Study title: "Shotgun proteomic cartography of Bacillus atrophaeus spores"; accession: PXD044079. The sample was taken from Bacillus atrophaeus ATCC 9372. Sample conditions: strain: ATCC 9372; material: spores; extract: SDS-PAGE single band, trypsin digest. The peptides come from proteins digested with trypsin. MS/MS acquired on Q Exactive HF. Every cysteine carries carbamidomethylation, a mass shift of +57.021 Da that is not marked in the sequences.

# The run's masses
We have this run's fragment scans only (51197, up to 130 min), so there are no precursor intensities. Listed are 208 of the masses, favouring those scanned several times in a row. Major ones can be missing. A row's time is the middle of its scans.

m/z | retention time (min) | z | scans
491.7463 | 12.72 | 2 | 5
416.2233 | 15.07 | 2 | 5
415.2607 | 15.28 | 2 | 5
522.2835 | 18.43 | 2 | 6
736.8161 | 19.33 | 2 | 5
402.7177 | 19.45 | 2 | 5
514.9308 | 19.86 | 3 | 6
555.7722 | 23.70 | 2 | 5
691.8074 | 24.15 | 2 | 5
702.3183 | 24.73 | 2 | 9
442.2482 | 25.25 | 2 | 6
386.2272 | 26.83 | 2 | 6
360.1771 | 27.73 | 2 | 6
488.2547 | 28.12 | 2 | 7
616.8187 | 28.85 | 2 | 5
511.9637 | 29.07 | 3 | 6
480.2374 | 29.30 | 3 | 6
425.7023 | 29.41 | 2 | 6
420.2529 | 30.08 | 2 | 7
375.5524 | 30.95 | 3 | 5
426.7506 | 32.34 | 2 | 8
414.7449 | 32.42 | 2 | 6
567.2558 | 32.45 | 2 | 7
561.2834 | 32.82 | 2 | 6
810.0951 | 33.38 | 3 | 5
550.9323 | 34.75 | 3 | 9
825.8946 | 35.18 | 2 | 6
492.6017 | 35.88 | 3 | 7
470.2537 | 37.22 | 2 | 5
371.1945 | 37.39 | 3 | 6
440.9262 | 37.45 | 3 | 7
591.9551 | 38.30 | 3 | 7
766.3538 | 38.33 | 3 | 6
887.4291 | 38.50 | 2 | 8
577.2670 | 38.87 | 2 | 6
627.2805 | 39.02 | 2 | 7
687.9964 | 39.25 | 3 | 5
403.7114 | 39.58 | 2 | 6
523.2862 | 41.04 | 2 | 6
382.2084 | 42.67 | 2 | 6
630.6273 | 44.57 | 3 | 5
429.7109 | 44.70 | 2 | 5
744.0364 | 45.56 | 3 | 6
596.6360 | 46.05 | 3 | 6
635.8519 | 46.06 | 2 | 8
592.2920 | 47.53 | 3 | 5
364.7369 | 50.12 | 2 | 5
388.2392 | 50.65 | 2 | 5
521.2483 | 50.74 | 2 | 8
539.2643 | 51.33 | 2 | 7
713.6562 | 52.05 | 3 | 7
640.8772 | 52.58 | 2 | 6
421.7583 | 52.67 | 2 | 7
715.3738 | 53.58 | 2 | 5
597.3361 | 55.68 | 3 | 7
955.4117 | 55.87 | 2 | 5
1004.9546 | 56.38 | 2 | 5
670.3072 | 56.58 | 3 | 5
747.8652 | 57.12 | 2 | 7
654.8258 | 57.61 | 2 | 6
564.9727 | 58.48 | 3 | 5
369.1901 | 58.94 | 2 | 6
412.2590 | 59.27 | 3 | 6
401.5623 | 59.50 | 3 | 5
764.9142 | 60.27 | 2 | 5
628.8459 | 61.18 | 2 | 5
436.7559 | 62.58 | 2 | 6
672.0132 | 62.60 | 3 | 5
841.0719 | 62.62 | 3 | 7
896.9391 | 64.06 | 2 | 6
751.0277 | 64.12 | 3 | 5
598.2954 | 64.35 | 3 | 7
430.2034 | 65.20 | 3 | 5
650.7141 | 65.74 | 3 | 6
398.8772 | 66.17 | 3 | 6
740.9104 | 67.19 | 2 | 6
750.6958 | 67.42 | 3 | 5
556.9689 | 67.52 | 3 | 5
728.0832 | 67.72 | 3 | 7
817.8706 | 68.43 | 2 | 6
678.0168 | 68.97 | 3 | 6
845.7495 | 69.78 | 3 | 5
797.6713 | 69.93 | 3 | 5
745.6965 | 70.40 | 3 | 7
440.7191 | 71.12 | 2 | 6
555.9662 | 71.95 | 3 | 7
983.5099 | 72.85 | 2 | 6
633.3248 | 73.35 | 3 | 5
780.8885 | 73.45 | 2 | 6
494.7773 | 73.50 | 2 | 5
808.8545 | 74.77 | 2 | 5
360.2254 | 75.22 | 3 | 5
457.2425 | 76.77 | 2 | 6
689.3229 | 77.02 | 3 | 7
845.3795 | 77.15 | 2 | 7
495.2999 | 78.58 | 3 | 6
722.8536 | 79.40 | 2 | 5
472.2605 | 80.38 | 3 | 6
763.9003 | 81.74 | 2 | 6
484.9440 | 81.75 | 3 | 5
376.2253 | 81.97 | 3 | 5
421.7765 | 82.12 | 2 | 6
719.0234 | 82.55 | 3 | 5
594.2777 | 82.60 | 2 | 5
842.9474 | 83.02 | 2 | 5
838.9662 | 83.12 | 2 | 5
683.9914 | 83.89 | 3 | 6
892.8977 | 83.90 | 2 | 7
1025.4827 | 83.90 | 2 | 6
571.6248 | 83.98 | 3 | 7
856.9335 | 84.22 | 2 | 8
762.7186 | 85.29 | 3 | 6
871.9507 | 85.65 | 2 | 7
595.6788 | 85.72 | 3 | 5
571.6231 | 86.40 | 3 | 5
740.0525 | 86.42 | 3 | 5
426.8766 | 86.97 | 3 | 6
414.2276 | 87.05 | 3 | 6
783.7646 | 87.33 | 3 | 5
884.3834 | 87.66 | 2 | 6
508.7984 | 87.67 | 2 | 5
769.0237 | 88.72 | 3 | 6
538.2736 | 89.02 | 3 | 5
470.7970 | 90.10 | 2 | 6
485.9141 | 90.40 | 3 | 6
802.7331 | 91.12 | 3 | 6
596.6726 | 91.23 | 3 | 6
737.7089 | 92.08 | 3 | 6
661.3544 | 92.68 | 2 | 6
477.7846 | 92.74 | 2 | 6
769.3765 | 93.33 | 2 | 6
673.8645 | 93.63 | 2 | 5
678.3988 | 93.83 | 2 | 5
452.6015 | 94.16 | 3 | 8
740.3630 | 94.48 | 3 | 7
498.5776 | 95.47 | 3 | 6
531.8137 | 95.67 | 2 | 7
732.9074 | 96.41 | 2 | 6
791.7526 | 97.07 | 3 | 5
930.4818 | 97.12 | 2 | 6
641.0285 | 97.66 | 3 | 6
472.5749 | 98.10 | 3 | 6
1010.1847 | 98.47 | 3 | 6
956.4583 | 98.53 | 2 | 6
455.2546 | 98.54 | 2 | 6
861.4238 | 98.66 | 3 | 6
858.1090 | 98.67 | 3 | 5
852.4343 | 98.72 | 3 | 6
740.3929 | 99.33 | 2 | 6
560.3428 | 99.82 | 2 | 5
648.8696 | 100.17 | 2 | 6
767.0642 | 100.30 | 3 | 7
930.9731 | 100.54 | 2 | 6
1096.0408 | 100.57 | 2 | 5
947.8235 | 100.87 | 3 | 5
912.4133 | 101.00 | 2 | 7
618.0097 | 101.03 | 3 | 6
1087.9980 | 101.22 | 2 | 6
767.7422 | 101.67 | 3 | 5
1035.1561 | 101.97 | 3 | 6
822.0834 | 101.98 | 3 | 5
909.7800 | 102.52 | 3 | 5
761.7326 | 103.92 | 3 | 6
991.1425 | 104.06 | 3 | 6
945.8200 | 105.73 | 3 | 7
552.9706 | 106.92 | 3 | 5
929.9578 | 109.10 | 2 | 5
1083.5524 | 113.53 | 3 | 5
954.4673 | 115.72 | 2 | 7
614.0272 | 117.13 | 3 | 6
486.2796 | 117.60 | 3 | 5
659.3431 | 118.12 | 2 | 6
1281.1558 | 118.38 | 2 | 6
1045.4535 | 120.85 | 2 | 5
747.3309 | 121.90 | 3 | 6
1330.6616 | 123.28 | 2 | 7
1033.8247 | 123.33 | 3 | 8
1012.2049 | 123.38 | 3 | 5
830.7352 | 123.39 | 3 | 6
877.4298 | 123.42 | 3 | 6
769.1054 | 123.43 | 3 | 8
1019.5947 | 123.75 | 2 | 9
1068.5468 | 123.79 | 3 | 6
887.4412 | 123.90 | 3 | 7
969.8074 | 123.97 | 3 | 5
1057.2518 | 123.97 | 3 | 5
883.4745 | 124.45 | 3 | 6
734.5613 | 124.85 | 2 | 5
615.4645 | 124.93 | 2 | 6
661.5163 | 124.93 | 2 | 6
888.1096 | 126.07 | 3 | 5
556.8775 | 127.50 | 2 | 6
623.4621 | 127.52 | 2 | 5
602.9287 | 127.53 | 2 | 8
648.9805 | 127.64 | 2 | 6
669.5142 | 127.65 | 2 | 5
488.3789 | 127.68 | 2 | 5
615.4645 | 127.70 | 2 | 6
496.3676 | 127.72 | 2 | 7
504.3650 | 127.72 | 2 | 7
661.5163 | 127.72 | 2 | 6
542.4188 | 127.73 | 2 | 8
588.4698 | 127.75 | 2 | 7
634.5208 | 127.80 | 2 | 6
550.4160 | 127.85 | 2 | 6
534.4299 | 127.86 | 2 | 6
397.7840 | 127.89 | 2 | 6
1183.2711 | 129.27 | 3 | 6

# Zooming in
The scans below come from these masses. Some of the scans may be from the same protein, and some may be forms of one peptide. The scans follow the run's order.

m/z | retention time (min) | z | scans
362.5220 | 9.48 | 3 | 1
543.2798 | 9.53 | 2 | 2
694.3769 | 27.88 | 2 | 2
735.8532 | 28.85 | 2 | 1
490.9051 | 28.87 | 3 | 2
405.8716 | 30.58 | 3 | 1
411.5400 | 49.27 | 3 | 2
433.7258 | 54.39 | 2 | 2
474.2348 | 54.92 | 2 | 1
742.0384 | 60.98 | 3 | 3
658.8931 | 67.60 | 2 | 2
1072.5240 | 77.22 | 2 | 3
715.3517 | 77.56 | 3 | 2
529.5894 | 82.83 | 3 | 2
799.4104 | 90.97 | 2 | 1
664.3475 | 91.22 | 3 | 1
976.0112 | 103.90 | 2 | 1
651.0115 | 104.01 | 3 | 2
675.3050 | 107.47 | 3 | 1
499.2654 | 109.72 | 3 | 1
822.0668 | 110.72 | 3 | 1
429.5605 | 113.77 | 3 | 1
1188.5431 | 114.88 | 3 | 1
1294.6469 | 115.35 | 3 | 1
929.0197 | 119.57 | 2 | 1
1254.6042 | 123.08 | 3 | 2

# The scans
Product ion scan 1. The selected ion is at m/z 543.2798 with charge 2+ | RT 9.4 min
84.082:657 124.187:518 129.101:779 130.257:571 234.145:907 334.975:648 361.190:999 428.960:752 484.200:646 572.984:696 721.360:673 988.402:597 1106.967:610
Putative peptide: AIRGEHGMSK
Match confidence: 60%
Lower-ranked matches: another sequence or form (confidence 40%)
Protein: GTPase Obg (obgE, A0ABM5LZJ7), if the peptide is right
Ion assignments:
84.082 657 K-NH3 immonium
124.187 518 unassigned
129.101 779 y1-H2O
130.257 571 unassigned
234.145 907 y2
334.975 648 unassigned
361.190 999 b7++
428.960 752 unassigned
484.200 646 unassigned
572.984 696 unassigned
721.360 673 b7
988.402 597 unassigned
1106.967 610 unassigned

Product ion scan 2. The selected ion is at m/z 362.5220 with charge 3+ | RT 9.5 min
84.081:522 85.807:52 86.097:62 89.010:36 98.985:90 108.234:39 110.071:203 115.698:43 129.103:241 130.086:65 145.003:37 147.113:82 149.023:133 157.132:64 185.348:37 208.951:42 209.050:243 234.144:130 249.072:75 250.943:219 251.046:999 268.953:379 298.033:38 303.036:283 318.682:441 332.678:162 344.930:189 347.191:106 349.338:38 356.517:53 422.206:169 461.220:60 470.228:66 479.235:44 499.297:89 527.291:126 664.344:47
Putative peptide: AIRGEHGMSK
Match confidence: 90%
Protein: GTPase Obg (obgE, A0ABM5LZJ7)
Ion assignments:
84.081 522 K-NH3 immonium
85.807 52 unassigned
86.097 62 L/I immonium
89.010 36 unassigned
98.985 90 unassigned
108.234 39 unassigned
110.071 203 H immonium
115.698 43 unassigned
129.103 241 y1-H2O
130.086 65 y1-NH3
145.003 37 unassigned
147.113 82 y1
149.023 133 unassigned
157.132 64 a2
185.348 37 unassigned
208.951 42 unassigned
209.050 243 unassigned
234.144 130 y2
249.072 75 unassigned
250.943 219 unassigned
251.046 999 unassigned
268.953 379 unassigned
298.033 38 unassigned
303.036 283 unassigned
318.682 441 unassigned
332.678 162 b6++
344.930 189 unassigned
347.191 106 unassigned
349.338 38 unassigned
356.517 53 p-H2O+++
422.206 169 y4
461.220 60 b9-H2O++
470.228 66 b9++
479.235 44 unassigned
499.297 89 a5
527.291 126 b5
664.344 47 b6

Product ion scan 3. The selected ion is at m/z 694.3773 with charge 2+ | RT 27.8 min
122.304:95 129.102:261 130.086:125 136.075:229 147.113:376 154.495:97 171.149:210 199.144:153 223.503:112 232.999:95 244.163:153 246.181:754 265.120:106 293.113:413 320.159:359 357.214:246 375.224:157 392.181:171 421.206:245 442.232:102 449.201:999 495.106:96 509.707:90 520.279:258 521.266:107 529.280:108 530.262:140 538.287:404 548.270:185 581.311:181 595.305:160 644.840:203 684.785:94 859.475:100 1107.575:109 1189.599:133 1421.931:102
Putative peptide: VVDQSKNEELVK
Match confidence: 98%
Protein: Stress adaptation protein (BATR1942_20075, A0ABM5M413)
Ion assignments:
122.304 95 unassigned
129.102 261 y1-H2O
130.086 125 y1-NH3
136.075 229 unassigned
147.113 376 y1
154.495 97 unassigned
171.149 210 a2
199.144 153 b2
223.503 112 unassigned
232.999 95 unassigned
244.163 153 unassigned
246.181 754 y2
265.120 106 unassigned
293.113 413 unassigned
320.159 359 unassigned
357.214 246 unassigned
375.224 157 unassigned
392.181 171 unassigned
421.206 245 unassigned
442.232 102 b4
449.201 999 unassigned
495.106 96 unassigned
509.707 90 unassigned
520.279 258 unassigned
521.266 107 unassigned
529.280 108 y9-NH3++
530.262 140 unassigned
538.287 404 unassigned
548.270 185 unassigned
581.311 181 unassigned
595.305 160 y10++
644.840 203 y11++
684.785 94 unassigned
859.475 100 unassigned
1107.575 109 unassigned
1189.599 133 y10
1421.931 102 unassigned

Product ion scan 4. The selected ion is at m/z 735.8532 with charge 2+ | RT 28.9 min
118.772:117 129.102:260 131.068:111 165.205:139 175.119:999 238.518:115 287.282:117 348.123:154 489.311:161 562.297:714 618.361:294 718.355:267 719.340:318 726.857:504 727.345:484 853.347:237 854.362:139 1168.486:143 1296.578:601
Putative peptide: MTDFSRDESVKR
Match confidence: 90%
Protein: GTPase Obg (obgE, A0ABM5LZJ7)
Ion assignments:
118.772 117 unassigned
129.102 260 unassigned
131.068 111 unassigned
165.205 139 unassigned
175.119 999 y1
238.518 115 unassigned
287.282 117 unassigned
348.123 154 b3
489.311 161 y4
562.297 714 y9++
618.361 294 y5
718.355 267 unassigned
719.340 318 unassigned
726.857 504 p-H2O++
727.345 484 p-NH3++
853.347 237 b7
854.362 139 unassigned
1168.486 143 b10
1296.578 601 b11

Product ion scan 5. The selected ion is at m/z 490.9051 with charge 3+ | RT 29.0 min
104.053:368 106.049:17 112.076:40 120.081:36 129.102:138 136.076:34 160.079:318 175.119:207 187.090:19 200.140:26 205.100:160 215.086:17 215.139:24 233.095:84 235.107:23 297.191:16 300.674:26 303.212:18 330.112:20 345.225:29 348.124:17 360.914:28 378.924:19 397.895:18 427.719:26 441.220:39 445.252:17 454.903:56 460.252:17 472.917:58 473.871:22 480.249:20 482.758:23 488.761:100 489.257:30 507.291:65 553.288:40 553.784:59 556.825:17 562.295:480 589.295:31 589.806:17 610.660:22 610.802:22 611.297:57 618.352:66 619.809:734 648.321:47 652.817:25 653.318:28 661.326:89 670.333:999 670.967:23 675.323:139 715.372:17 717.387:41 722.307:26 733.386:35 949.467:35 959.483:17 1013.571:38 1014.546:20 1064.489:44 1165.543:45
Same neutral mass as scan 4, at another charge and at about the same time. Recurring here: that scan's b3, y1, y5 and y9++.
Putative peptide: MTDFSRDESVKR
Match confidence: 99%
Protein: GTPase Obg (obgE, A0ABM5LZJ7)
Ion assignments:
104.053 368 M immonium
106.049 17 unassigned
112.076 40 unassigned
120.081 36 F immonium
129.102 138 unassigned
136.076 34 unassigned
160.079 318 unassigned
175.119 207 y1
187.090 19 unassigned
200.140 26 unassigned
205.100 160 a2
215.086 17 b2-H2O
215.139 24 unassigned
233.095 84 b2
235.107 23 int(FS)
297.191 16 unassigned
300.674 26 y5-H2O++
303.212 18 y2
330.112 20 b3-H2O
345.225 29 unassigned
348.124 17 b3
360.914 28 unassigned
378.924 19 unassigned
397.895 18 unassigned
427.719 26 unassigned
441.220 39 unassigned
445.252 17 unassigned
454.903 56 unassigned
460.252 17 unassigned
472.917 58 unassigned
473.871 22 unassigned
480.249 20 y8-NH3++
482.758 23 unassigned
488.761 100 y8++
489.257 30 unassigned
507.291 65 unassigned
553.288 40 y9-H2O++
553.784 59 y9-NH3++
556.825 17 unassigned
562.295 480 y9++
589.295 31 unassigned
589.806 17 unassigned
610.660 22 unassigned
610.802 22 y10-H2O++
611.297 57 y10-NH3++
618.352 66 y5
619.809 734 y10++
648.321 47 unassigned
652.817 25 unassigned
653.318 28 unassigned
661.326 89 y11-H2O++
670.333 999 y11++
670.967 23 unassigned
675.323 139 unassigned
715.372 17 y6-H2O
717.387 41 unassigned
722.307 26 unassigned
733.386 35 y6
949.467 35 unassigned
959.483 17 y8-NH3
1013.571 38 unassigned
1014.546 20 unassigned
1064.489 44 unassigned
1165.543 45 unassigned

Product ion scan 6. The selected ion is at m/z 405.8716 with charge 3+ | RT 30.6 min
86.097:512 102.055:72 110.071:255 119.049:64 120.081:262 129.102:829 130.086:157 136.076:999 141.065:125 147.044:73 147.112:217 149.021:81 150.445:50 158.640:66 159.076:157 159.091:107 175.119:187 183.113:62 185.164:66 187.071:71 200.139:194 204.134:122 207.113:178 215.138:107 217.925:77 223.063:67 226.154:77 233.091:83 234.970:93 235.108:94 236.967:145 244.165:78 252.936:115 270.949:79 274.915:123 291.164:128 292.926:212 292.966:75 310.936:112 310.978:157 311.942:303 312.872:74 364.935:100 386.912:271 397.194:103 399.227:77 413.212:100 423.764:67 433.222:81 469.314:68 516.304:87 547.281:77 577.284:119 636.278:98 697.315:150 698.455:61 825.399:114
Putative peptide: YNLKENYSGK
Match confidence: 99%
Protein: Stress adaptation protein (BATR1942_20075, A0ABM5M413)
Ion assignments:
86.097 512 L/I immonium
102.055 72 E immonium
110.071 255 unassigned
119.049 64 unassigned
120.081 262 unassigned
129.102 829 y1-H2O
130.086 157 y1-NH3
136.076 999 Y immonium
141.065 125 unassigned
147.044 73 unassigned
147.112 217 y1
149.021 81 unassigned
150.445 50 unassigned
158.640 66 unassigned
159.076 157 unassigned
159.091 107 unassigned
175.119 187 unassigned
183.113 62 unassigned
185.164 66 unassigned
187.071 71 unassigned
200.139 194 unassigned
204.134 122 y2
207.113 178 unassigned
215.138 107 unassigned
217.925 77 unassigned
223.063 67 unassigned
226.154 77 unassigned
233.091 83 unassigned
234.970 93 unassigned
235.108 94 unassigned
236.967 145 unassigned
244.165 78 unassigned
252.936 115 unassigned
270.949 79 unassigned
274.915 123 unassigned
291.164 128 y3
292.926 212 unassigned
292.966 75 unassigned
310.936 112 unassigned
310.978 157 unassigned
311.942 303 unassigned
312.872 74 unassigned
364.935 100 unassigned
386.912 271 unassigned
397.194 103 unassigned
399.227 77 unassigned
413.212 100 y7++
423.764 67 unassigned
433.222 81 unassigned
469.314 68 unassigned
516.304 87 unassigned
547.281 77 unassigned
577.284 119 unassigned
636.278 98 unassigned
697.315 150 y6
698.455 61 unassigned
825.399 114 y7

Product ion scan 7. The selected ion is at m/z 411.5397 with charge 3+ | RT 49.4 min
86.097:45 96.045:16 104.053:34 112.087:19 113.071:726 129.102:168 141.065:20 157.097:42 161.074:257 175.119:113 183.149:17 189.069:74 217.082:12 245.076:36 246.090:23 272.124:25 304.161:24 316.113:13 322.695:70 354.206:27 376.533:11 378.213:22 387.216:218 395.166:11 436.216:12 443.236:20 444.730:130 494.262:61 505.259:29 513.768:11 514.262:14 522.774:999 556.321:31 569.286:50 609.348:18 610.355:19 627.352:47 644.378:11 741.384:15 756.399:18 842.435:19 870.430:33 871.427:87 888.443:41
Putative peptide: GMGVDEALRER
Match confidence: 99%
Protein: GTPase Obg (obgE, A0ABM5LZJ7)
Ion assignments:
86.097 45 L/I immonium
96.045 16 unassigned
104.053 34 M immonium
112.087 19 R-NH3 immonium
113.071 726 unassigned
129.102 168 int(GV-CO)
141.065 20 unassigned
157.097 42 int(GV)
161.074 257 a2
175.119 113 y1
183.149 17 unassigned
189.069 74 b2
217.082 12 int(DE-CO)
245.076 36 int(DE)
246.090 23 b3
272.124 25 int(GVD)
304.161 24 y2
316.113 13 int(DEA)
322.695 70 y5++
354.206 27 unassigned
376.533 11 unassigned
378.213 22 y6-H2O++
387.216 218 y6++
395.166 11 unassigned
436.216 12 y7-NH3++
443.236 20 y3-NH3
444.730 130 y7++
494.262 61 y8++
505.259 29 unassigned
513.768 11 y9-H2O++
514.262 14 y9-NH3++
522.774 999 y9++
556.321 31 y4-NH3
569.286 50 unassigned
609.348 18 unassigned
610.355 19 unassigned
627.352 47 y5-NH3
644.378 11 y5
741.384 15 unassigned
756.399 18 y6-NH3
842.435 19 unassigned
870.430 33 unassigned
871.427 87 y7-NH3
888.443 41 y7

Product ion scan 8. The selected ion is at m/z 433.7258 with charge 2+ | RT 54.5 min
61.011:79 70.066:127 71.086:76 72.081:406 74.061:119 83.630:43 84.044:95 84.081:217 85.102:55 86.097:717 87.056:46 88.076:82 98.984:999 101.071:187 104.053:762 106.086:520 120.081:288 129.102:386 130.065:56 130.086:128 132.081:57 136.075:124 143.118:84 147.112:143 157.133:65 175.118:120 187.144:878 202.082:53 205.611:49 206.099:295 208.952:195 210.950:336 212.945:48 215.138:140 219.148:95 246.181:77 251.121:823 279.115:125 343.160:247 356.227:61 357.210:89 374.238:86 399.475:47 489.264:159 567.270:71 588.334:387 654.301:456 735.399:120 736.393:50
Putative peptide: MFVDQVK
Match confidence: 99%
Protein: GTPase Obg (obgE, A0ABM5LZJ7)
Ion assignments:
61.011 79 unassigned
70.066 127 unassigned
71.086 76 unassigned
72.081 406 V immonium
74.061 119 unassigned
83.630 43 unassigned
84.044 95 Q-NH3 immonium
84.081 217 K-NH3 immonium
85.102 55 unassigned
86.097 717 unassigned
87.056 46 unassigned
88.076 82 unassigned
98.984 999 unassigned
101.071 187 Q immonium
104.053 762 M immonium
106.086 520 unassigned
120.081 288 F immonium
129.102 386 y1-H2O
130.065 56 unassigned
130.086 128 y1-NH3
132.081 57 unassigned
136.075 124 unassigned
143.118 84 unassigned
147.112 143 y1
157.133 65 unassigned
175.118 120 unassigned
187.144 878 unassigned
202.082 53 unassigned
205.611 49 unassigned
206.099 295 unassigned
208.952 195 unassigned
210.950 336 unassigned
212.945 48 unassigned
215.138 140 unassigned
219.148 95 unassigned
246.181 77 y2
251.121 823 a2
279.115 125 b2
343.160 247 int(VDQ)
356.227 61 y3-H2O
357.210 89 y3-NH3
374.238 86 y3
399.475 47 unassigned
489.264 159 y4
567.270 71 unassigned
588.334 387 y5
654.301 456 unassigned
735.399 120 y6
736.393 50 unassigned

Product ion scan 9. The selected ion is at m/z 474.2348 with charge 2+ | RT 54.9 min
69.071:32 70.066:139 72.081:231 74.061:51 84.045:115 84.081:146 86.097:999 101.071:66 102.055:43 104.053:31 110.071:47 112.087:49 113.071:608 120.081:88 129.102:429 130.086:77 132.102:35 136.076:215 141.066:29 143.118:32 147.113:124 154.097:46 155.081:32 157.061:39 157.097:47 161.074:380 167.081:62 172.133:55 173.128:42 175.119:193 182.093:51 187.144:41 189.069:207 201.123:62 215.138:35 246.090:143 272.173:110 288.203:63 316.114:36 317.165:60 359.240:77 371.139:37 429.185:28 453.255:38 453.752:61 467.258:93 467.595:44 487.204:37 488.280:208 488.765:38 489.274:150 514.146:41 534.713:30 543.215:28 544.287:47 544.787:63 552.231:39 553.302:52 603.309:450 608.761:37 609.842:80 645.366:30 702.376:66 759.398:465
Relative to scan 7, this peptide measures about 285.14 Da lighter. The peaks in common include that scan's b2, b3 and y1. Moved by the same mass: that scan's y5 to 359.24 (y3 here), y7 to 603.31 (y5 here).
Putative peptide: GMGVDEALR
Match confidence: 99%
Protein: GTPase Obg (obgE, A0ABM5LZJ7)
Ion assignments:
69.071 32 unassigned
70.066 139 unassigned
72.081 231 V immonium
74.061 51 unassigned
84.045 115 E-H2O immonium
84.081 146 unassigned
86.097 999 L/I immonium
101.071 66 unassigned
102.055 43 E immonium
104.053 31 M immonium
110.071 47 unassigned
112.087 49 R-NH3 immonium
113.071 608 unassigned
120.081 88 unassigned
129.102 429 int(GV-CO)
130.086 77 unassigned
132.102 35 unassigned
136.076 215 unassigned
141.066 29 unassigned
143.118 32 unassigned
147.113 124 unassigned
154.097 46 unassigned
155.081 32 unassigned
157.061 39 unassigned
157.097 47 int(GV)
161.074 380 a2
167.081 62 unassigned
172.133 55 unassigned
173.128 42 unassigned
175.119 193 y1
182.093 51 unassigned
187.144 41 unassigned
189.069 207 b2
201.123 62 unassigned
215.138 35 unassigned
246.090 143 b3
272.173 110 unassigned
288.203 63 y2
316.114 36 int(DEA)
317.165 60 unassigned
359.240 77 y3
371.139 37 unassigned
429.185 28 unassigned
453.255 38 unassigned
453.752 61 unassigned
467.258 93 unassigned
467.595 44 unassigned
487.204 37 unassigned
488.280 208 y4
488.765 38 unassigned
489.274 150 unassigned
514.146 41 unassigned
534.713 30 unassigned
543.215 28 unassigned
544.287 47 unassigned
544.787 63 unassigned
552.231 39 unassigned
553.302 52 unassigned
603.309 450 y5
608.761 37 unassigned
609.842 80 unassigned
645.366 30 unassigned
702.376 66 y6
759.398 465 y7

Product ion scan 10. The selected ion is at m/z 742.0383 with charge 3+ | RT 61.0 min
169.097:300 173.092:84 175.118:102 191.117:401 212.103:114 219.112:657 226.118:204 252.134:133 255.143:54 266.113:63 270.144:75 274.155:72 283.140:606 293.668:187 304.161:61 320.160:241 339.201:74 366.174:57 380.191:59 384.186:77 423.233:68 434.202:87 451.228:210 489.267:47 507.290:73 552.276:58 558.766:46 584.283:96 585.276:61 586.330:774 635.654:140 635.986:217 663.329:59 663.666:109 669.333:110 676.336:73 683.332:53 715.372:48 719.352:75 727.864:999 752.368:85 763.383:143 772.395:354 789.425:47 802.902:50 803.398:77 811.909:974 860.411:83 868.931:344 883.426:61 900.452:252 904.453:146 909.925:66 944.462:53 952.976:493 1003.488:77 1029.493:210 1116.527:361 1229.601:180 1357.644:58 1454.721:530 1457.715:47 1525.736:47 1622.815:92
Putative peptide: FATPANPAPQLSEQGEPGKER
Match confidence: 99%
Protein: GTPase Obg (obgE, A0ABM5LZJ7)
Ion assignments:
169.097 300 int(PA)
173.092 84 int(AT)
175.118 102 y1
191.117 401 a2
212.103 114 int(NP)
219.112 657 b2
226.118 204 int(PQ)
252.134 133 int(ATP-H2O)
255.143 54 unassigned
266.113 63 unassigned
270.144 75 int(ATP)
274.155 72 unassigned
283.140 606 int(PAN)
293.668 187 y5++
304.161 61 y2
320.160 241 b3
339.201 74 int(PQL)
366.174 57 unassigned
380.191 59 int(PANP)
384.186 77 int(TPAN)
423.233 68 unassigned
434.202 87 unassigned
451.228 210 int(PANPA)
489.267 47 unassigned
507.290 73 int(PAPQL)
552.276 58 unassigned
558.766 46 y10++
584.283 96 b6-H2O
585.276 61 unassigned
586.330 774 y5
635.654 140 y18+++
635.986 217 y18+++ M+1
663.329 59 unassigned
663.666 109 unassigned
669.333 110 y19+++
676.336 73 unassigned
683.332 53 int(PQLSEQ)
715.372 48 y6
719.352 75 y13-NH3++
727.864 999 y13++
752.368 85 b8-H2O
763.383 143 y14++
772.395 354 y7
789.425 47 unassigned
802.902 50 y15-H2O++
803.398 77 y15-NH3++
811.909 974 y15++
860.411 83 y16-NH3++
868.931 344 y16++
883.426 61 y8-NH3
900.452 252 y8
904.453 146 y17++
909.925 66 unassigned
944.462 53 y18-NH3++
952.976 493 y18++
1003.488 77 unassigned
1029.493 210 y9
1116.527 361 y10
1229.601 180 y11
1357.644 58 unassigned
1454.721 530 y13
1457.715 47 unassigned
1525.736 47 unassigned
1622.815 92 y15

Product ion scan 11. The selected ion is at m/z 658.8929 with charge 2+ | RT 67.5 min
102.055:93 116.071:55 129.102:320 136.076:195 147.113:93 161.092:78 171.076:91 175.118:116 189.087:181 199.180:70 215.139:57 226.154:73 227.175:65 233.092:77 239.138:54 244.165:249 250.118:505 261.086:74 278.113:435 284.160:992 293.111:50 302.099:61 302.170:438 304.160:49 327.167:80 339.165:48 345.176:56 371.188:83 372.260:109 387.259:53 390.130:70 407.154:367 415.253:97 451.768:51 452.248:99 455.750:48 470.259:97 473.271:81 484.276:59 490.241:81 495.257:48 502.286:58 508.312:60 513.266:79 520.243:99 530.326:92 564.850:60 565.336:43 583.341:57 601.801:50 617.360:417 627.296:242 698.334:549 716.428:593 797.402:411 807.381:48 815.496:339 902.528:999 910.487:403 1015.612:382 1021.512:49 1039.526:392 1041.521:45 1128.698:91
Putative peptide: STLLSVVSSAKPK
Match confidence: 99%
Protein: GTPase Obg (obgE, A0ABM5LZJ7)
Ion assignments:
102.055 93 unassigned
116.071 55 unassigned
129.102 320 y1-H2O
136.076 195 unassigned
147.113 93 y1
161.092 78 a2
171.076 91 b2-H2O
175.118 116 unassigned
189.087 181 b2
199.180 70 int(LL-CO)
215.139 57 int(TL)
226.154 73 y2-H2O
227.175 65 int(LL)
233.092 77 unassigned
239.138 54 unassigned
244.165 249 y2
250.118 505 unassigned
261.086 74 unassigned
278.113 435 unassigned
284.160 992 b3-H2O
293.111 50 unassigned
302.099 61 unassigned
302.170 438 b3
304.160 49 unassigned
327.167 80 unassigned
339.165 48 unassigned
345.176 56 int(VSSA)
371.188 83 unassigned
372.260 109 y3
387.259 53 a4
390.130 70 unassigned
407.154 367 unassigned
415.253 97 b4
451.768 51 y9++
452.248 99 unassigned
455.750 48 unassigned
470.259 97 unassigned
473.271 81 unassigned
484.276 59 b5-H2O
490.241 81 unassigned
495.257 48 unassigned
502.286 58 b5
508.312 60 y10++
513.266 79 unassigned
520.243 99 unassigned
530.326 92 y5
564.850 60 y11++
565.336 43 unassigned
583.341 57 b6-H2O
601.801 50 unassigned
617.360 417 y6
627.296 242 unassigned
698.334 549 unassigned
716.428 593 y7
797.402 411 unassigned
807.381 48 unassigned
815.496 339 y8
902.528 999 y9
910.487 403 unassigned
1015.612 382 y10
1021.512 49 unassigned
1039.526 392 unassigned
1041.521 45 unassigned
1128.698 91 y11
Looks chimeric with: NYELVAHWER (2+, m/z 658.82): y1 175.12, b2 278.11, y2 304.16, b3 407.15, y3 490.24, y4 627.30, y5 698.33, y6 797.40, y7 910.49, y8 1039.53

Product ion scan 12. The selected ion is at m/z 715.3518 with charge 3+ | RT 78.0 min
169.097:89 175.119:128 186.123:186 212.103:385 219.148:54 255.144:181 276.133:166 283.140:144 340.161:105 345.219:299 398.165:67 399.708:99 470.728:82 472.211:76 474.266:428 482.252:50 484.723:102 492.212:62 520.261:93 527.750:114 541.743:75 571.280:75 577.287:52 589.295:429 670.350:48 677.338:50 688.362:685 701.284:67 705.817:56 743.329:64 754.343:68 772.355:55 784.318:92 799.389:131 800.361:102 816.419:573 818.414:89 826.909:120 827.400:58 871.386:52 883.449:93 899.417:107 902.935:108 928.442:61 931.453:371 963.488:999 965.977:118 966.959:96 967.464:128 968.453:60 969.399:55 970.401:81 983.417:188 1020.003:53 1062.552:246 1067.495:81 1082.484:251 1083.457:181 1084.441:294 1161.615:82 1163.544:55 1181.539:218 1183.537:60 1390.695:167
Putative peptide: GGPAGGDGGKGGDVVFQVDEGLR
Match confidence: 99%
Protein: GTPase Obg (obgE, A0ABM5LZJ7)
Ion assignments:
169.097 89 int(PA)
175.119 128 y1
186.123 186 int(GK)
212.103 385 b3
219.148 54 unassigned
255.144 181 a4
276.133 166 int(FQ)
283.140 144 b4
340.161 105 b5
345.219 299 unassigned
398.165 67 int(PAGGD)
399.708 99 y7-H2O++
470.728 82 unassigned
472.211 76 unassigned
474.266 428 y4
482.252 50 y8++
484.723 102 unassigned
492.212 62 b13++
520.261 93 unassigned
527.750 114 unassigned
541.743 75 b14++
571.280 75 y5-H2O
577.287 52 unassigned
589.295 429 y5
670.350 48 y6-H2O
677.338 50 y21+++
688.362 685 y6
701.284 67 unassigned
705.817 56 unassigned
743.329 64 unassigned
754.343 68 b10
772.355 55 unassigned
784.318 92 unassigned
799.389 131 y7-NH3
800.361 102 unassigned
816.419 573 y7
818.414 89 unassigned
826.909 120 unassigned
827.400 58 unassigned
871.386 52 unassigned
883.449 93 unassigned
899.417 107 unassigned
902.935 108 y18++
928.442 61 unassigned
931.453 371 y19++
963.488 999 y8
965.977 118 unassigned
966.959 96 unassigned
967.464 128 unassigned
968.453 60 unassigned
969.399 55 unassigned
970.401 81 unassigned
983.417 188 b13
1020.003 53 unassigned
1062.552 246 y9
1067.495 81 unassigned
1082.484 251 b14
1083.457 181 unassigned
1084.441 294 unassigned
1161.615 82 y10
1163.544 55 b15-H2O
1181.539 218 unassigned
1183.537 60 unassigned
1390.695 167 y13

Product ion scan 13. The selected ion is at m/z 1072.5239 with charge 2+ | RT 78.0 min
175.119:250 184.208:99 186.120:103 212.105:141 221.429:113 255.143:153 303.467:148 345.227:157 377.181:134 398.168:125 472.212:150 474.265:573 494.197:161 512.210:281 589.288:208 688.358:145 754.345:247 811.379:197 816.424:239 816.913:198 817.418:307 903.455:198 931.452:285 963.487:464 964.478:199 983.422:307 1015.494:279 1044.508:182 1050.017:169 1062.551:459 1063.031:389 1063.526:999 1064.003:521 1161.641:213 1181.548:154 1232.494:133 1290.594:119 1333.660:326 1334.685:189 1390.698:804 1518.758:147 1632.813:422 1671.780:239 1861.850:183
The same neutral mass as scan 12, in a different charge state and at about the same time. Recurring here: that scan's y5, y6, y7, y8, y9, y10, y13 and y19++.
Putative peptide: GGPAGGDGGKGGDVVFQVDEGLR
Match confidence: 99%
Protein: GTPase Obg (obgE, A0ABM5LZJ7)
Ion assignments:
175.119 250 y1
184.208 99 unassigned
186.120 103 unassigned
212.105 141 b3
221.429 113 unassigned
255.143 153 unassigned
303.467 148 unassigned
345.227 157 y3
377.181 134 unassigned
398.168 125 int(PAGGD)
472.212 150 unassigned
474.265 573 y4
494.197 161 b7-H2O
512.210 281 b7
589.288 208 y5
688.358 145 y6
754.345 247 b10
811.379 197 b11
816.424 239 y7
816.913 198 y16++
817.418 307 y16++ M+1
903.455 198 unassigned
931.452 285 y19++
963.487 464 y8
964.478 199 unassigned
983.422 307 b13
1015.494 279 y21++
1044.508 182 unassigned
1050.017 169 unassigned
1062.551 459 y9
1063.031 389 unassigned
1063.526 999 p-H2O++
1064.003 521 p-NH3++
1161.641 213 y10
1181.548 154 b15
1232.494 133 unassigned
1290.594 119 unassigned
1333.660 326 y12
1334.685 189 unassigned
1390.698 804 y13
1518.758 147 unassigned
1632.813 422 y16
1671.780 239 unassigned
1861.850 183 unassigned

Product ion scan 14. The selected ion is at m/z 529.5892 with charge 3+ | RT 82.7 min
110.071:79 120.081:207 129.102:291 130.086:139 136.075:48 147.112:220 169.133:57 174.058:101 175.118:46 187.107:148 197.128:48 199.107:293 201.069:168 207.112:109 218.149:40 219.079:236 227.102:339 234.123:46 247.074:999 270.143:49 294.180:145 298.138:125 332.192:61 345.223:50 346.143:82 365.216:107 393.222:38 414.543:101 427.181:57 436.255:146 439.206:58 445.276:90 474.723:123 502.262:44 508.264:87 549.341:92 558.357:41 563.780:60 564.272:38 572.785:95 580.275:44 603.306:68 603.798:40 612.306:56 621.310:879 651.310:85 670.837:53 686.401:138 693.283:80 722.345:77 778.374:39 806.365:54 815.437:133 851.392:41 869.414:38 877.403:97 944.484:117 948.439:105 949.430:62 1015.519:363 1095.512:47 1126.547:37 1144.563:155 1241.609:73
Putative peptide: MDVPEAEEHLAAFK
Match confidence: 99%
Protein: GTPase Obg (obgE, A0ABM5LZJ7)
Ion assignments:
110.071 79 H immonium
120.081 207 F immonium
129.102 291 y1-H2O
130.086 139 y1-NH3
136.075 48 unassigned
147.112 220 y1
169.133 57 int(VP-CO)
174.058 101 unassigned
175.118 46 unassigned
187.107 148 unassigned
197.128 48 int(VP)
199.107 293 int(PE-CO)
201.069 168 unassigned
207.112 109 unassigned
218.149 40 unassigned
219.079 236 a2
227.102 339 int(PE)
234.123 46 unassigned
247.074 999 b2
270.143 49 unassigned
294.180 145 y2
298.138 125 int(PEA)
332.192 61 unassigned
345.223 50 unassigned
346.143 82 b3
365.216 107 y3
393.222 38 int(HLAA)
414.543 101 y11+++
427.181 57 int(PEAE)
436.255 146 y4
439.206 58 unassigned
445.276 90 unassigned
474.723 123 unassigned
502.262 44 unassigned
508.264 87 y9++
549.341 92 y5
558.357 41 unassigned
563.780 60 y10-H2O++
564.272 38 y10-NH3++
572.785 95 y10++
580.275 44 unassigned
603.306 68 unassigned
603.798 40 unassigned
612.306 56 y11-H2O++
621.310 879 y11++
651.310 85 unassigned
670.837 53 y12++
686.401 138 y6
693.283 80 int(PEAEEH)
722.345 77 unassigned
778.374 39 unassigned
806.365 54 unassigned
815.437 133 y7
851.392 41 unassigned
869.414 38 unassigned
877.403 97 unassigned
944.484 117 y8
948.439 105 unassigned
949.430 62 unassigned
1015.519 363 y9
1095.512 47 unassigned
1126.547 37 y10-H2O
1144.563 155 y10
1241.609 73 y11

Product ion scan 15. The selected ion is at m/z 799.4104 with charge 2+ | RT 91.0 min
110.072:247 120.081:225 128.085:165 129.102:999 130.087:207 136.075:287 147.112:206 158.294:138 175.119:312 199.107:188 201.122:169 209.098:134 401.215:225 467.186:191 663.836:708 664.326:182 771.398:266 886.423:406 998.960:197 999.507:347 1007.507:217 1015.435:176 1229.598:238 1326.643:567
Putative peptide: TGLPTELDLQEPER
Match confidence: 99%
Protein: Lipoyl synthase (lipA, A0ABM5M0R6)
Ion assignments:
110.072 247 unassigned
120.081 225 unassigned
128.085 165 unassigned
129.102 999 unassigned
130.087 207 unassigned
136.075 287 unassigned
147.112 206 unassigned
158.294 138 unassigned
175.119 312 y1
199.107 188 int(PT)
201.122 169 unassigned
209.098 134 unassigned
401.215 225 y3
467.186 191 unassigned
663.836 708 y11++
664.326 182 unassigned
771.398 266 y6
886.423 406 y7
998.960 197 unassigned
999.507 347 y8
1007.507 217 unassigned
1015.435 176 unassigned
1229.598 238 y10
1326.643 567 y11

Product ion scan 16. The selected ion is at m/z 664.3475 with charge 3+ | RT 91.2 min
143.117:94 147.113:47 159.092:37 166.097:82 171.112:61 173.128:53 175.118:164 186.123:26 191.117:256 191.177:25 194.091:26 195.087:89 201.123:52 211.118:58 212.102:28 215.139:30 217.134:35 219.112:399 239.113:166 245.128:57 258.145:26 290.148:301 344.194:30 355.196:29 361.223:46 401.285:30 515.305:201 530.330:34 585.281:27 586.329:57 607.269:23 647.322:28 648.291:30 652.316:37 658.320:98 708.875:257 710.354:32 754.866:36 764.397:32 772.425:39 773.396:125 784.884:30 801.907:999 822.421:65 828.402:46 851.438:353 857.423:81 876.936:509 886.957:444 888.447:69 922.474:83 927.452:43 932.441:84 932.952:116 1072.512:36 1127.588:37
Putative peptide: FAAVGEGTNDTRLEELIR
Match confidence: 99%
Protein: Stress adaptation protein (BATR1942_20075, A0ABM5M413)
Ion assignments:
143.117 94 int(AV-CO)
147.113 47 unassigned
159.092 37 unassigned
166.097 82 unassigned
171.112 61 int(AV)
173.128 53 unassigned
175.118 164 y1
186.123 26 unassigned
191.117 256 a2
191.177 25 unassigned
194.091 26 unassigned
195.087 89 unassigned
201.123 52 unassigned
211.118 58 unassigned
212.102 28 unassigned
215.139 30 unassigned
217.134 35 unassigned
219.112 399 b2
239.113 166 unassigned
245.128 57 unassigned
258.145 26 unassigned
290.148 301 b3
344.194 30 unassigned
355.196 29 unassigned
361.223 46 unassigned
401.285 30 y3
515.305 201 y8++
530.330 34 y4
585.281 27 unassigned
586.329 57 unassigned
607.269 23 unassigned
647.322 28 unassigned
648.291 30 unassigned
652.316 37 unassigned
658.320 98 b13-NH3++
708.875 257 y12++
710.354 32 unassigned
754.866 36 unassigned
764.397 32 y13-H2O++
772.425 39 unassigned
773.396 125 y13++
784.884 30 unassigned
801.907 999 y14++
822.421 65 unassigned
828.402 46 unassigned
851.438 353 y15++
857.423 81 unassigned
876.936 509 unassigned
886.957 444 y16++
888.447 69 unassigned
922.474 83 y17++
927.452 43 unassigned
932.441 84 unassigned
932.952 116 unassigned
1072.512 36 unassigned
1127.588 37 unassigned

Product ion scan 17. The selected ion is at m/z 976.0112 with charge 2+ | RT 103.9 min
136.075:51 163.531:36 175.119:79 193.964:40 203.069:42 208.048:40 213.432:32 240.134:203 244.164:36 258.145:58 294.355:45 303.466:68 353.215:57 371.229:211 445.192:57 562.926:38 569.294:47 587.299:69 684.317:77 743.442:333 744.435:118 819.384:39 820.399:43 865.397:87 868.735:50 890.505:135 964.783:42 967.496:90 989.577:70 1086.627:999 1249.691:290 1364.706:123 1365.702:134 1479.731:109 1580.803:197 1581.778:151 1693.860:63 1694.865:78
Putative peptide: EKLTDDYPVFPISAVTR
Match confidence: 99%
Protein: GTPase Obg (obgE, A0ABM5LZJ7)
Ion assignments:
136.075 51 Y immonium
163.531 36 unassigned
175.119 79 y1
193.964 40 unassigned
203.069 42 unassigned
208.048 40 unassigned
213.432 32 unassigned
240.134 203 b2-H2O
244.164 36 unassigned
258.145 58 b2
294.355 45 unassigned
303.466 68 unassigned
353.215 57 b3-H2O
371.229 211 b3
445.192 57 int(LTDD)
562.926 38 unassigned
569.294 47 b5-H2O
587.299 69 b5
684.317 77 b6-H2O
743.442 333 y7
744.435 118 unassigned
819.384 39 unassigned
820.399 43 unassigned
865.397 87 b7
868.735 50 unassigned
890.505 135 y8
964.783 42 unassigned
967.496 90 p-NH3++
989.577 70 y9
1086.627 999 y10
1249.691 290 y11
1364.706 123 y12
1365.702 134 y12 M+1
1479.731 109 y13
1580.803 197 y14
1581.778 151 unassigned
1693.860 63 y15
1694.865 78 y15 M+1

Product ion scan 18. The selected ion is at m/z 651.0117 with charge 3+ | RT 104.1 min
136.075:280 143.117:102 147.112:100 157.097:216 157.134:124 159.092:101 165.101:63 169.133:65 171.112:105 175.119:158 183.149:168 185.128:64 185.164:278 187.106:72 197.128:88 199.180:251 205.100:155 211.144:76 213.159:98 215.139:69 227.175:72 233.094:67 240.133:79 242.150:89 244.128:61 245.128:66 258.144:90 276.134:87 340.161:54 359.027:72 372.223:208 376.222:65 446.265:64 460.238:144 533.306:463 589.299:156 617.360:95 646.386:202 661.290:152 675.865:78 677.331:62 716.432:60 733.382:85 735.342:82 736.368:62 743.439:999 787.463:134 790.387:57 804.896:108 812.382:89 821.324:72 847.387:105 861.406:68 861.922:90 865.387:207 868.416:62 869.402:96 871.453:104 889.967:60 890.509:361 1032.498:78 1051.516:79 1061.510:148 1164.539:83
The same neutral mass as scan 17, in a different charge state and at about the same time. Shared peaks include scan 17's b2, b7, y1, y7 and y8.
Putative peptide: EKLTDDYPVFPISAVTR
Match confidence: 99%
Protein: GTPase Obg (obgE, A0ABM5LZJ7)
Ion assignments:
136.075 280 Y immonium
143.117 102 int(AV-CO)
147.112 100 unassigned
157.097 216 unassigned
157.134 124 unassigned
159.092 101 unassigned
165.101 63 unassigned
169.133 65 int(PV-CO)
171.112 105 int(AV)
175.119 158 y1
183.149 168 int(PI-CO)
185.128 64 unassigned
185.164 278 unassigned
187.106 72 unassigned
197.128 88 int(PV)
199.180 251 unassigned
205.100 155 unassigned
211.144 76 int(PI)
213.159 98 unassigned
215.139 69 int(LT)
227.175 72 unassigned
233.094 67 unassigned
240.133 79 b2-H2O
242.150 89 unassigned
244.128 61 unassigned
245.128 66 int(FP)
258.144 90 b2
276.134 87 unassigned
340.161 54 unassigned
359.027 72 unassigned
372.223 208 y7++
376.222 65 unassigned
446.265 64 y4
460.238 144 unassigned
533.306 463 y5
589.299 156 unassigned
617.360 95 unassigned
646.386 202 y6
661.290 152 unassigned
675.865 78 unassigned
677.331 62 unassigned
716.432 60 unassigned
733.382 85 unassigned
735.342 82 unassigned
736.368 62 unassigned
743.439 999 y7
787.463 134 unassigned
790.387 57 unassigned
804.896 108 unassigned
812.382 89 unassigned
821.324 72 unassigned
847.387 105 b7-H2O
861.406 68 unassigned
861.922 90 unassigned
865.387 207 b7
868.416 62 unassigned
869.402 96 unassigned
871.453 104 unassigned
889.967 60 unassigned
890.509 361 y8
1032.498 78 unassigned
1051.516 79 unassigned
1061.510 148 b9
1164.539 83 unassigned

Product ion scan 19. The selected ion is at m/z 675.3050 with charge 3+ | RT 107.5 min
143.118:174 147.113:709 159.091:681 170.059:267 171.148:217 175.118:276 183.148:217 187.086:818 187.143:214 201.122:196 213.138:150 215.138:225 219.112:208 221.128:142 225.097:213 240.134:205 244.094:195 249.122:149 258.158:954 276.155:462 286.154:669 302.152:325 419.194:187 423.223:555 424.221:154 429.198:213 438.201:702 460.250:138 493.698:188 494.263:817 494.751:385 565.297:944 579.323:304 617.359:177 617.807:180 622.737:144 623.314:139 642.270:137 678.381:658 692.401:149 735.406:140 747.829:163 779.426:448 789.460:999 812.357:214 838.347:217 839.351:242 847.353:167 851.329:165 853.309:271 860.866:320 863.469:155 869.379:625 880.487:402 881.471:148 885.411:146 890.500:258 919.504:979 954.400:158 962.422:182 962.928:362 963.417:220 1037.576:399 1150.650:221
Putative peptide: unknown

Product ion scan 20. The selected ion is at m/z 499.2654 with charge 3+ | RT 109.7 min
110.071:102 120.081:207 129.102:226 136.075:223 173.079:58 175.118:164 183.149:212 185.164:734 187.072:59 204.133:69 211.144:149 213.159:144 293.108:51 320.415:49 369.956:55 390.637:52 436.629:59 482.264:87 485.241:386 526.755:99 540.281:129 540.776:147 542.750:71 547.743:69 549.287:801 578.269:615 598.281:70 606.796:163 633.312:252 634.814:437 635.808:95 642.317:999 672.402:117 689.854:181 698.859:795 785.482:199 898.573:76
Putative peptide: none found

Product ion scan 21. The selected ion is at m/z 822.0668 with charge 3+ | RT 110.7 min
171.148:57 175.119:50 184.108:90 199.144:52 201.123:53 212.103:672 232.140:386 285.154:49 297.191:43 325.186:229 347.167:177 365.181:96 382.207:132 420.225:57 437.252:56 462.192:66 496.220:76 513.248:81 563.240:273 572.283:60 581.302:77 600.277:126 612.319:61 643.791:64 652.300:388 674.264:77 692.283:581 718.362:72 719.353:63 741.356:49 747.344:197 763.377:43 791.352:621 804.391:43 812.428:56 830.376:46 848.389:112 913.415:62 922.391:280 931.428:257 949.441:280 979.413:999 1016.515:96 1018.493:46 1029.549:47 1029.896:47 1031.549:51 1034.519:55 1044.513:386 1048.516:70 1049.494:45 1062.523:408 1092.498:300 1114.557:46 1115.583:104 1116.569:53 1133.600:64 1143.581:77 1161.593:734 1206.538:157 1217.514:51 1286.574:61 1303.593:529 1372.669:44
Putative peptide: IADYHFTTLVPNLGMVETDDGR
Match confidence: 99%
Protein: GTPase Obg (obgE, A0ABM5LZJ7)
Ion assignments:
171.148 57 unassigned
175.119 50 y1
184.108 90 int(PN-CO)
199.144 52 unassigned
201.123 53 unassigned
212.103 672 int(PN)
232.140 386 y2
285.154 49 int(NLG)
297.191 43 unassigned
325.186 229 int(PNL)
347.167 177 y3
365.181 96 unassigned
382.207 132 int(PNLG)
420.225 57 unassigned
437.252 56 unassigned
462.192 66 y4
496.220 76 unassigned
513.248 81 int(PNLGM)
563.240 273 y5
572.283 60 a5
581.302 77 b10++
600.277 126 b5
612.319 61 int(PNLGMV)
643.791 64 y12-NH3++
652.300 388 y12++
674.264 77 unassigned
692.283 581 y6
718.362 72 unassigned
719.353 63 a6
741.356 49 unassigned
747.344 197 b6
763.377 43 unassigned
791.352 621 y7
804.391 43 unassigned
812.428 56 unassigned
830.376 46 b7-H2O
848.389 112 b7
913.415 62 unassigned
922.391 280 y8
931.428 257 b8-H2O
949.441 280 b8
979.413 999 y9
1016.515 96 unassigned
1018.493 46 unassigned
1029.549 47 unassigned
1029.896 47 unassigned
1031.549 51 unassigned
1034.519 55 unassigned
1044.513 386 b9-H2O
1048.516 70 unassigned
1049.494 45 unassigned
1062.523 408 b9
1092.498 300 y10
1114.557 46 unassigned
1115.583 104 unassigned
1116.569 53 unassigned
1133.600 64 a10
1143.581 77 b10-H2O
1161.593 734 b10
1206.538 157 y11
1217.514 51 unassigned
1286.574 61 y12-NH3
1303.593 529 y12
1372.669 44 unassigned

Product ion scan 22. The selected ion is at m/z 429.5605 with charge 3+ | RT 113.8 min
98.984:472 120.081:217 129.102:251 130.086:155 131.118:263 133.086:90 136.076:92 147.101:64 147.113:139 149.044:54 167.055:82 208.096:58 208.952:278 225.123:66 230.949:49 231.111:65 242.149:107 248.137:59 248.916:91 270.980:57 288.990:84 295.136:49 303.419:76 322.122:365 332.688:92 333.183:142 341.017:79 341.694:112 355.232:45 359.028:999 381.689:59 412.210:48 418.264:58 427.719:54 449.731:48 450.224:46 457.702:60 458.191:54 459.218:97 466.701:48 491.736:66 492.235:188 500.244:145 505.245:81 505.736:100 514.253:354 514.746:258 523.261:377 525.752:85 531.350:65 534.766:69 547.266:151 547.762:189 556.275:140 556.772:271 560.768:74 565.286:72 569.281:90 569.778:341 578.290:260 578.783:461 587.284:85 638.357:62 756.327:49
Putative peptide: no confident match

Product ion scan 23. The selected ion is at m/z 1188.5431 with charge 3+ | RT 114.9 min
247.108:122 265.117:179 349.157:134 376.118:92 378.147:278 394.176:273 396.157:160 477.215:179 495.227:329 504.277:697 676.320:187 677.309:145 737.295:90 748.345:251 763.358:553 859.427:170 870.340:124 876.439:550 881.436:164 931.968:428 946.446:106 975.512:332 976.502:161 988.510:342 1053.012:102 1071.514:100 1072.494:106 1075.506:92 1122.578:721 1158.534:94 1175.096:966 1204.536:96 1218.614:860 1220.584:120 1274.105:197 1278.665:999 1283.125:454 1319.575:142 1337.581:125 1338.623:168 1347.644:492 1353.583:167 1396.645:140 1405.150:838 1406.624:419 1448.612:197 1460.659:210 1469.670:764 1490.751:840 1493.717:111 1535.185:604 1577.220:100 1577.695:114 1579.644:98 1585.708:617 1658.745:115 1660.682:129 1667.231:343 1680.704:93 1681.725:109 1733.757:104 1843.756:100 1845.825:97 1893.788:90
Putative peptide: VMYTMEDEESPFEITRDPDGVFVLSGDSLER
Match confidence: 99%
Protein: GTPase Obg (obgE, A0ABM5LZJ7)
Ion assignments:
247.108 122 int(YT-H2O)
265.117 179 int(YT)
349.157 134 unassigned
376.118 92 int(MED)
378.147 278 int(MYT-H2O)
394.176 273 b3
396.157 160 int(MYT)
477.215 179 b4-H2O
495.227 329 b4
504.277 697 y4
676.320 187 y6
677.309 145 unassigned
737.295 90 b6-H2O
748.345 251 unassigned
763.358 553 y7
859.427 170 y8-NH3
870.340 124 b7
876.439 550 y8
881.436 164 y16++
931.968 428 y17++
946.446 106 unassigned
975.512 332 y9
976.502 161 unassigned
988.510 342 y18++
1053.012 102 y19++
1071.514 100 unassigned
1072.494 106 unassigned
1075.506 92 unassigned
1122.578 721 y10
1158.534 94 unassigned
1175.096 966 y21++
1204.536 96 unassigned
1218.614 860 y22++
1220.584 120 unassigned
1274.105 197 y23-H2O++
1278.665 999 y12
1283.125 454 y23++
1319.575 142 unassigned
1337.581 125 unassigned
1338.623 168 y24-H2O++
1347.644 492 y24++
1353.583 167 unassigned
1396.645 140 y25-NH3++
1405.150 838 y25++
1406.624 419 unassigned
1448.612 197 unassigned
1460.659 210 y26-H2O++
1469.670 764 y26++
1490.751 840 y14
1493.717 111 unassigned
1535.185 604 y27++
1577.220 100 y28-NH3++
1577.695 114 unassigned
1579.644 98 unassigned
1585.708 617 y28++
1658.745 115 y29-NH3++
1660.682 129 unassigned
1667.231 343 y29++
1680.704 93 unassigned
1681.725 109 unassigned
1733.757 104 unassigned
1843.756 100 unassigned
1845.825 97 unassigned
1893.788 90 unassigned

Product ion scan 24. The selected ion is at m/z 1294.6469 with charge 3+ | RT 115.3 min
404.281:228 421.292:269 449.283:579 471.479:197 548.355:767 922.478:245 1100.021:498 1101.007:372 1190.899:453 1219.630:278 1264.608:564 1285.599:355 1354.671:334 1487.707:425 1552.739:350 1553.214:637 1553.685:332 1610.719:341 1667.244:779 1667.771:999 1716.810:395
Putative peptide: VIVHVIDMSGLEGRDPYEDYLTINQELSQYNLR via the M+2 peak
Match confidence: 20%
Lower-ranked matches: VIVHVIDMSGLEGRDPYEDYLTINQELSQYN(+0.98)LR via the M+1 peak (confidence 20%); VIVHVIDMSGLEGRDPYEDYLTIN(+0.98)QELSQYNLR via the M+1 peak (confidence 10%); VIVHVIDMSGLEGRDPYEDYLTINQ(+0.98)ELSQYNLR via the M+1 peak (confidence 5%); another sequence or form (confidence 45%)
The 1 Da shift has two readings: isotope or deamidation.
Protein: GTPase Obg (obgE, A0ABM5LZJ7), if the peptide is right
Ion assignments (best match):
404.281 228 unassigned
421.292 269 a4
449.283 579 b4
471.479 197 unassigned
548.355 767 b5
922.478 245 unassigned
1100.021 498 unassigned
1101.007 372 unassigned
1190.899 453 unassigned
1219.630 278 unassigned
1264.608 564 y10
1285.599 355 y21-NH3++
1354.671 334 unassigned
1487.707 425 unassigned
1552.739 350 y26++
1553.214 637 unassigned
1553.685 332 unassigned
1610.719 341 unassigned
1667.244 779 unassigned
1667.771 999 unassigned
1716.810 395 unassigned

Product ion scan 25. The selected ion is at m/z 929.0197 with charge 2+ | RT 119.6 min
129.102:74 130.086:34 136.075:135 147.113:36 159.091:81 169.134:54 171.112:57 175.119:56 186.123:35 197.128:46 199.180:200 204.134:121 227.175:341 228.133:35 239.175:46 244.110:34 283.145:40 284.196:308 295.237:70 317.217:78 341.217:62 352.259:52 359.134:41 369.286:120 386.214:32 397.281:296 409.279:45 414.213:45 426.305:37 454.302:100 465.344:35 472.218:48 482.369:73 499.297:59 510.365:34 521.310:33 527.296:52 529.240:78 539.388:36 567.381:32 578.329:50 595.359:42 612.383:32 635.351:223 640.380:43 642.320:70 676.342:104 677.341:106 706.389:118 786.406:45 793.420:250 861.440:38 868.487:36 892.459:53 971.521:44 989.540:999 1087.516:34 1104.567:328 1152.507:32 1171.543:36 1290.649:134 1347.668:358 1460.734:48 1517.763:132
Putative peptide: LLIGLGWDPVSAGGGFLGK
Match confidence: 99%
Protein: Stress adaptation protein (BATR1942_20075, A0ABM5M413)
Ion assignments:
129.102 74 y1-H2O
130.086 34 y1-NH3
136.075 135 unassigned
147.113 36 y1
159.091 81 W immonium
169.134 54 int(PV-CO)
171.112 57 int(IG)
175.119 56 unassigned
186.123 35 y2-H2O
197.128 46 int(PV)
199.180 200 a2
204.134 121 y2
227.175 341 b2
228.133 35 int(GLG)
239.175 46 unassigned
244.110 34 int(GW)
283.145 40 unassigned
284.196 308 int(LIG)
295.237 70 unassigned
317.217 78 y3
341.217 62 int(IGLG)
352.259 52 unassigned
359.134 41 int(GWD)
369.286 120 a4
386.214 32 unassigned
397.281 296 b4
409.279 45 unassigned
414.213 45 int(GLGW)
426.305 37 unassigned
454.302 100 unassigned
465.344 35 unassigned
472.218 48 int(LGWD)
482.369 73 a5
499.297 59 unassigned
510.365 34 b5
521.310 33 y5
527.296 52 unassigned
529.240 78 unassigned
539.388 36 a6
567.381 32 b6
578.329 50 y6
595.359 42 unassigned
612.383 32 unassigned
635.351 223 y7
640.380 43 unassigned
642.320 70 unassigned
676.342 104 unassigned
677.341 106 unassigned
706.389 118 y8
786.406 45 unassigned
793.420 250 y9
861.440 38 unassigned
868.487 36 b8
892.459 53 unassigned
971.521 44 unassigned
989.540 999 y11
1087.516 34 unassigned
1104.567 328 y12
1152.507 32 unassigned
1171.543 36 unassigned
1290.649 134 y13
1347.668 358 y14
1460.734 48 unassigned
1517.763 132 y16

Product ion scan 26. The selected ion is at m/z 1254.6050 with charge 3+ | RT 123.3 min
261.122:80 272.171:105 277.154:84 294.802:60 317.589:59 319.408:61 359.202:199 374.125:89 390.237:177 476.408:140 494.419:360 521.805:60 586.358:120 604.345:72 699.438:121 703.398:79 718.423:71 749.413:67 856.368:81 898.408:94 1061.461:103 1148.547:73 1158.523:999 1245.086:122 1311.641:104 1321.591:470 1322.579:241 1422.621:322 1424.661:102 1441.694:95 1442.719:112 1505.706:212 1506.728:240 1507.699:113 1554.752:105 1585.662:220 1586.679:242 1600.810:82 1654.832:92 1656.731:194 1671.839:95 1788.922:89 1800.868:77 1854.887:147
Putative peptide: no confident match

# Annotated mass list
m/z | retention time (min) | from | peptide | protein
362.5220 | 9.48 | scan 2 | AIRGEHGMSK | obgE
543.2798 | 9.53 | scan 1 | AIRGEHGMSK (uncertain) | obgE, if the peptide is right
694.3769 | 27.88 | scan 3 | VVDQSKNEELVK | Stress adaptation protein (A0ABM5M413)
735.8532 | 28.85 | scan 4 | MTDFSRDESVKR | obgE
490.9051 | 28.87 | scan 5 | MTDFSRDESVKR | obgE
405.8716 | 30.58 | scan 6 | YNLKENYSGK | Stress adaptation protein (A0ABM5M413)
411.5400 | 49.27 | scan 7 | GMGVDEALRER | obgE
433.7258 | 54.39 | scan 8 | MFVDQVK | obgE
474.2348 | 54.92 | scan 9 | GMGVDEALR | obgE
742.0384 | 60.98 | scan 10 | FATPANPAPQLSEQGEPGKER | obgE
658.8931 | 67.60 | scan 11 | STLLSVVSSAKPK | obgE
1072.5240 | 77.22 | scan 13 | GGPAGGDGGKGGDVVFQVDEGLR | obgE
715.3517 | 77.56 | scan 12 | GGPAGGDGGKGGDVVFQVDEGLR | obgE
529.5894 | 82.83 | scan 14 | MDVPEAEEHLAAFK | obgE
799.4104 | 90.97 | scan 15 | TGLPTELDLQEPER | lipA
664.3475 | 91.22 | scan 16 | FAAVGEGTNDTRLEELIR | Stress adaptation protein (A0ABM5M413)
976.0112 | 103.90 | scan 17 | EKLTDDYPVFPISAVTR | obgE
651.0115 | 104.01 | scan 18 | EKLTDDYPVFPISAVTR | obgE
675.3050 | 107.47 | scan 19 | unknown | -
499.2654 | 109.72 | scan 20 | unknown | -
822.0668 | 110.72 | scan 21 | IADYHFTTLVPNLGMVETDDGR | obgE
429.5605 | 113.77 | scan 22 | unknown | -
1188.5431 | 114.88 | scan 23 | VMYTMEDEESPFEITRDPDGVFVLSGDSLER | obgE
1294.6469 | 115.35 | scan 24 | VIVHVIDMSGLEGRDPYEDYLTINQELSQYNLR via the M+2 peak (only a guess) | obgE, if the peptide is right
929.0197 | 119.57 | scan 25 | LLIGLGWDPVSAGGGFLGK | Stress adaptation protein (A0ABM5M413)
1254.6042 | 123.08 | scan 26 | unknown | -

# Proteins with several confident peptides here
- Scans 2, 4, 5, 7, 8, 9, 10, 11, 12, 13, 14, 17, 18, 21 and 23: 12 peptides of GTPase Obg (obgE, A0ABM5LZJ7). These scans cover residues 1-7, 31-53, 66-75, 129-149, 172-206, 284-314, 347-377, 381-392 and 399-409 of its 428 residues. Scans 1 and 24 may belong here too.
- Scans 3, 6, 16 and 25: 4 peptides of Stress adaptation protein (BATR1942_20075, A0ABM5M413). These scans cover residues 23-41, 141-162 and 179-196 of its 199 residues.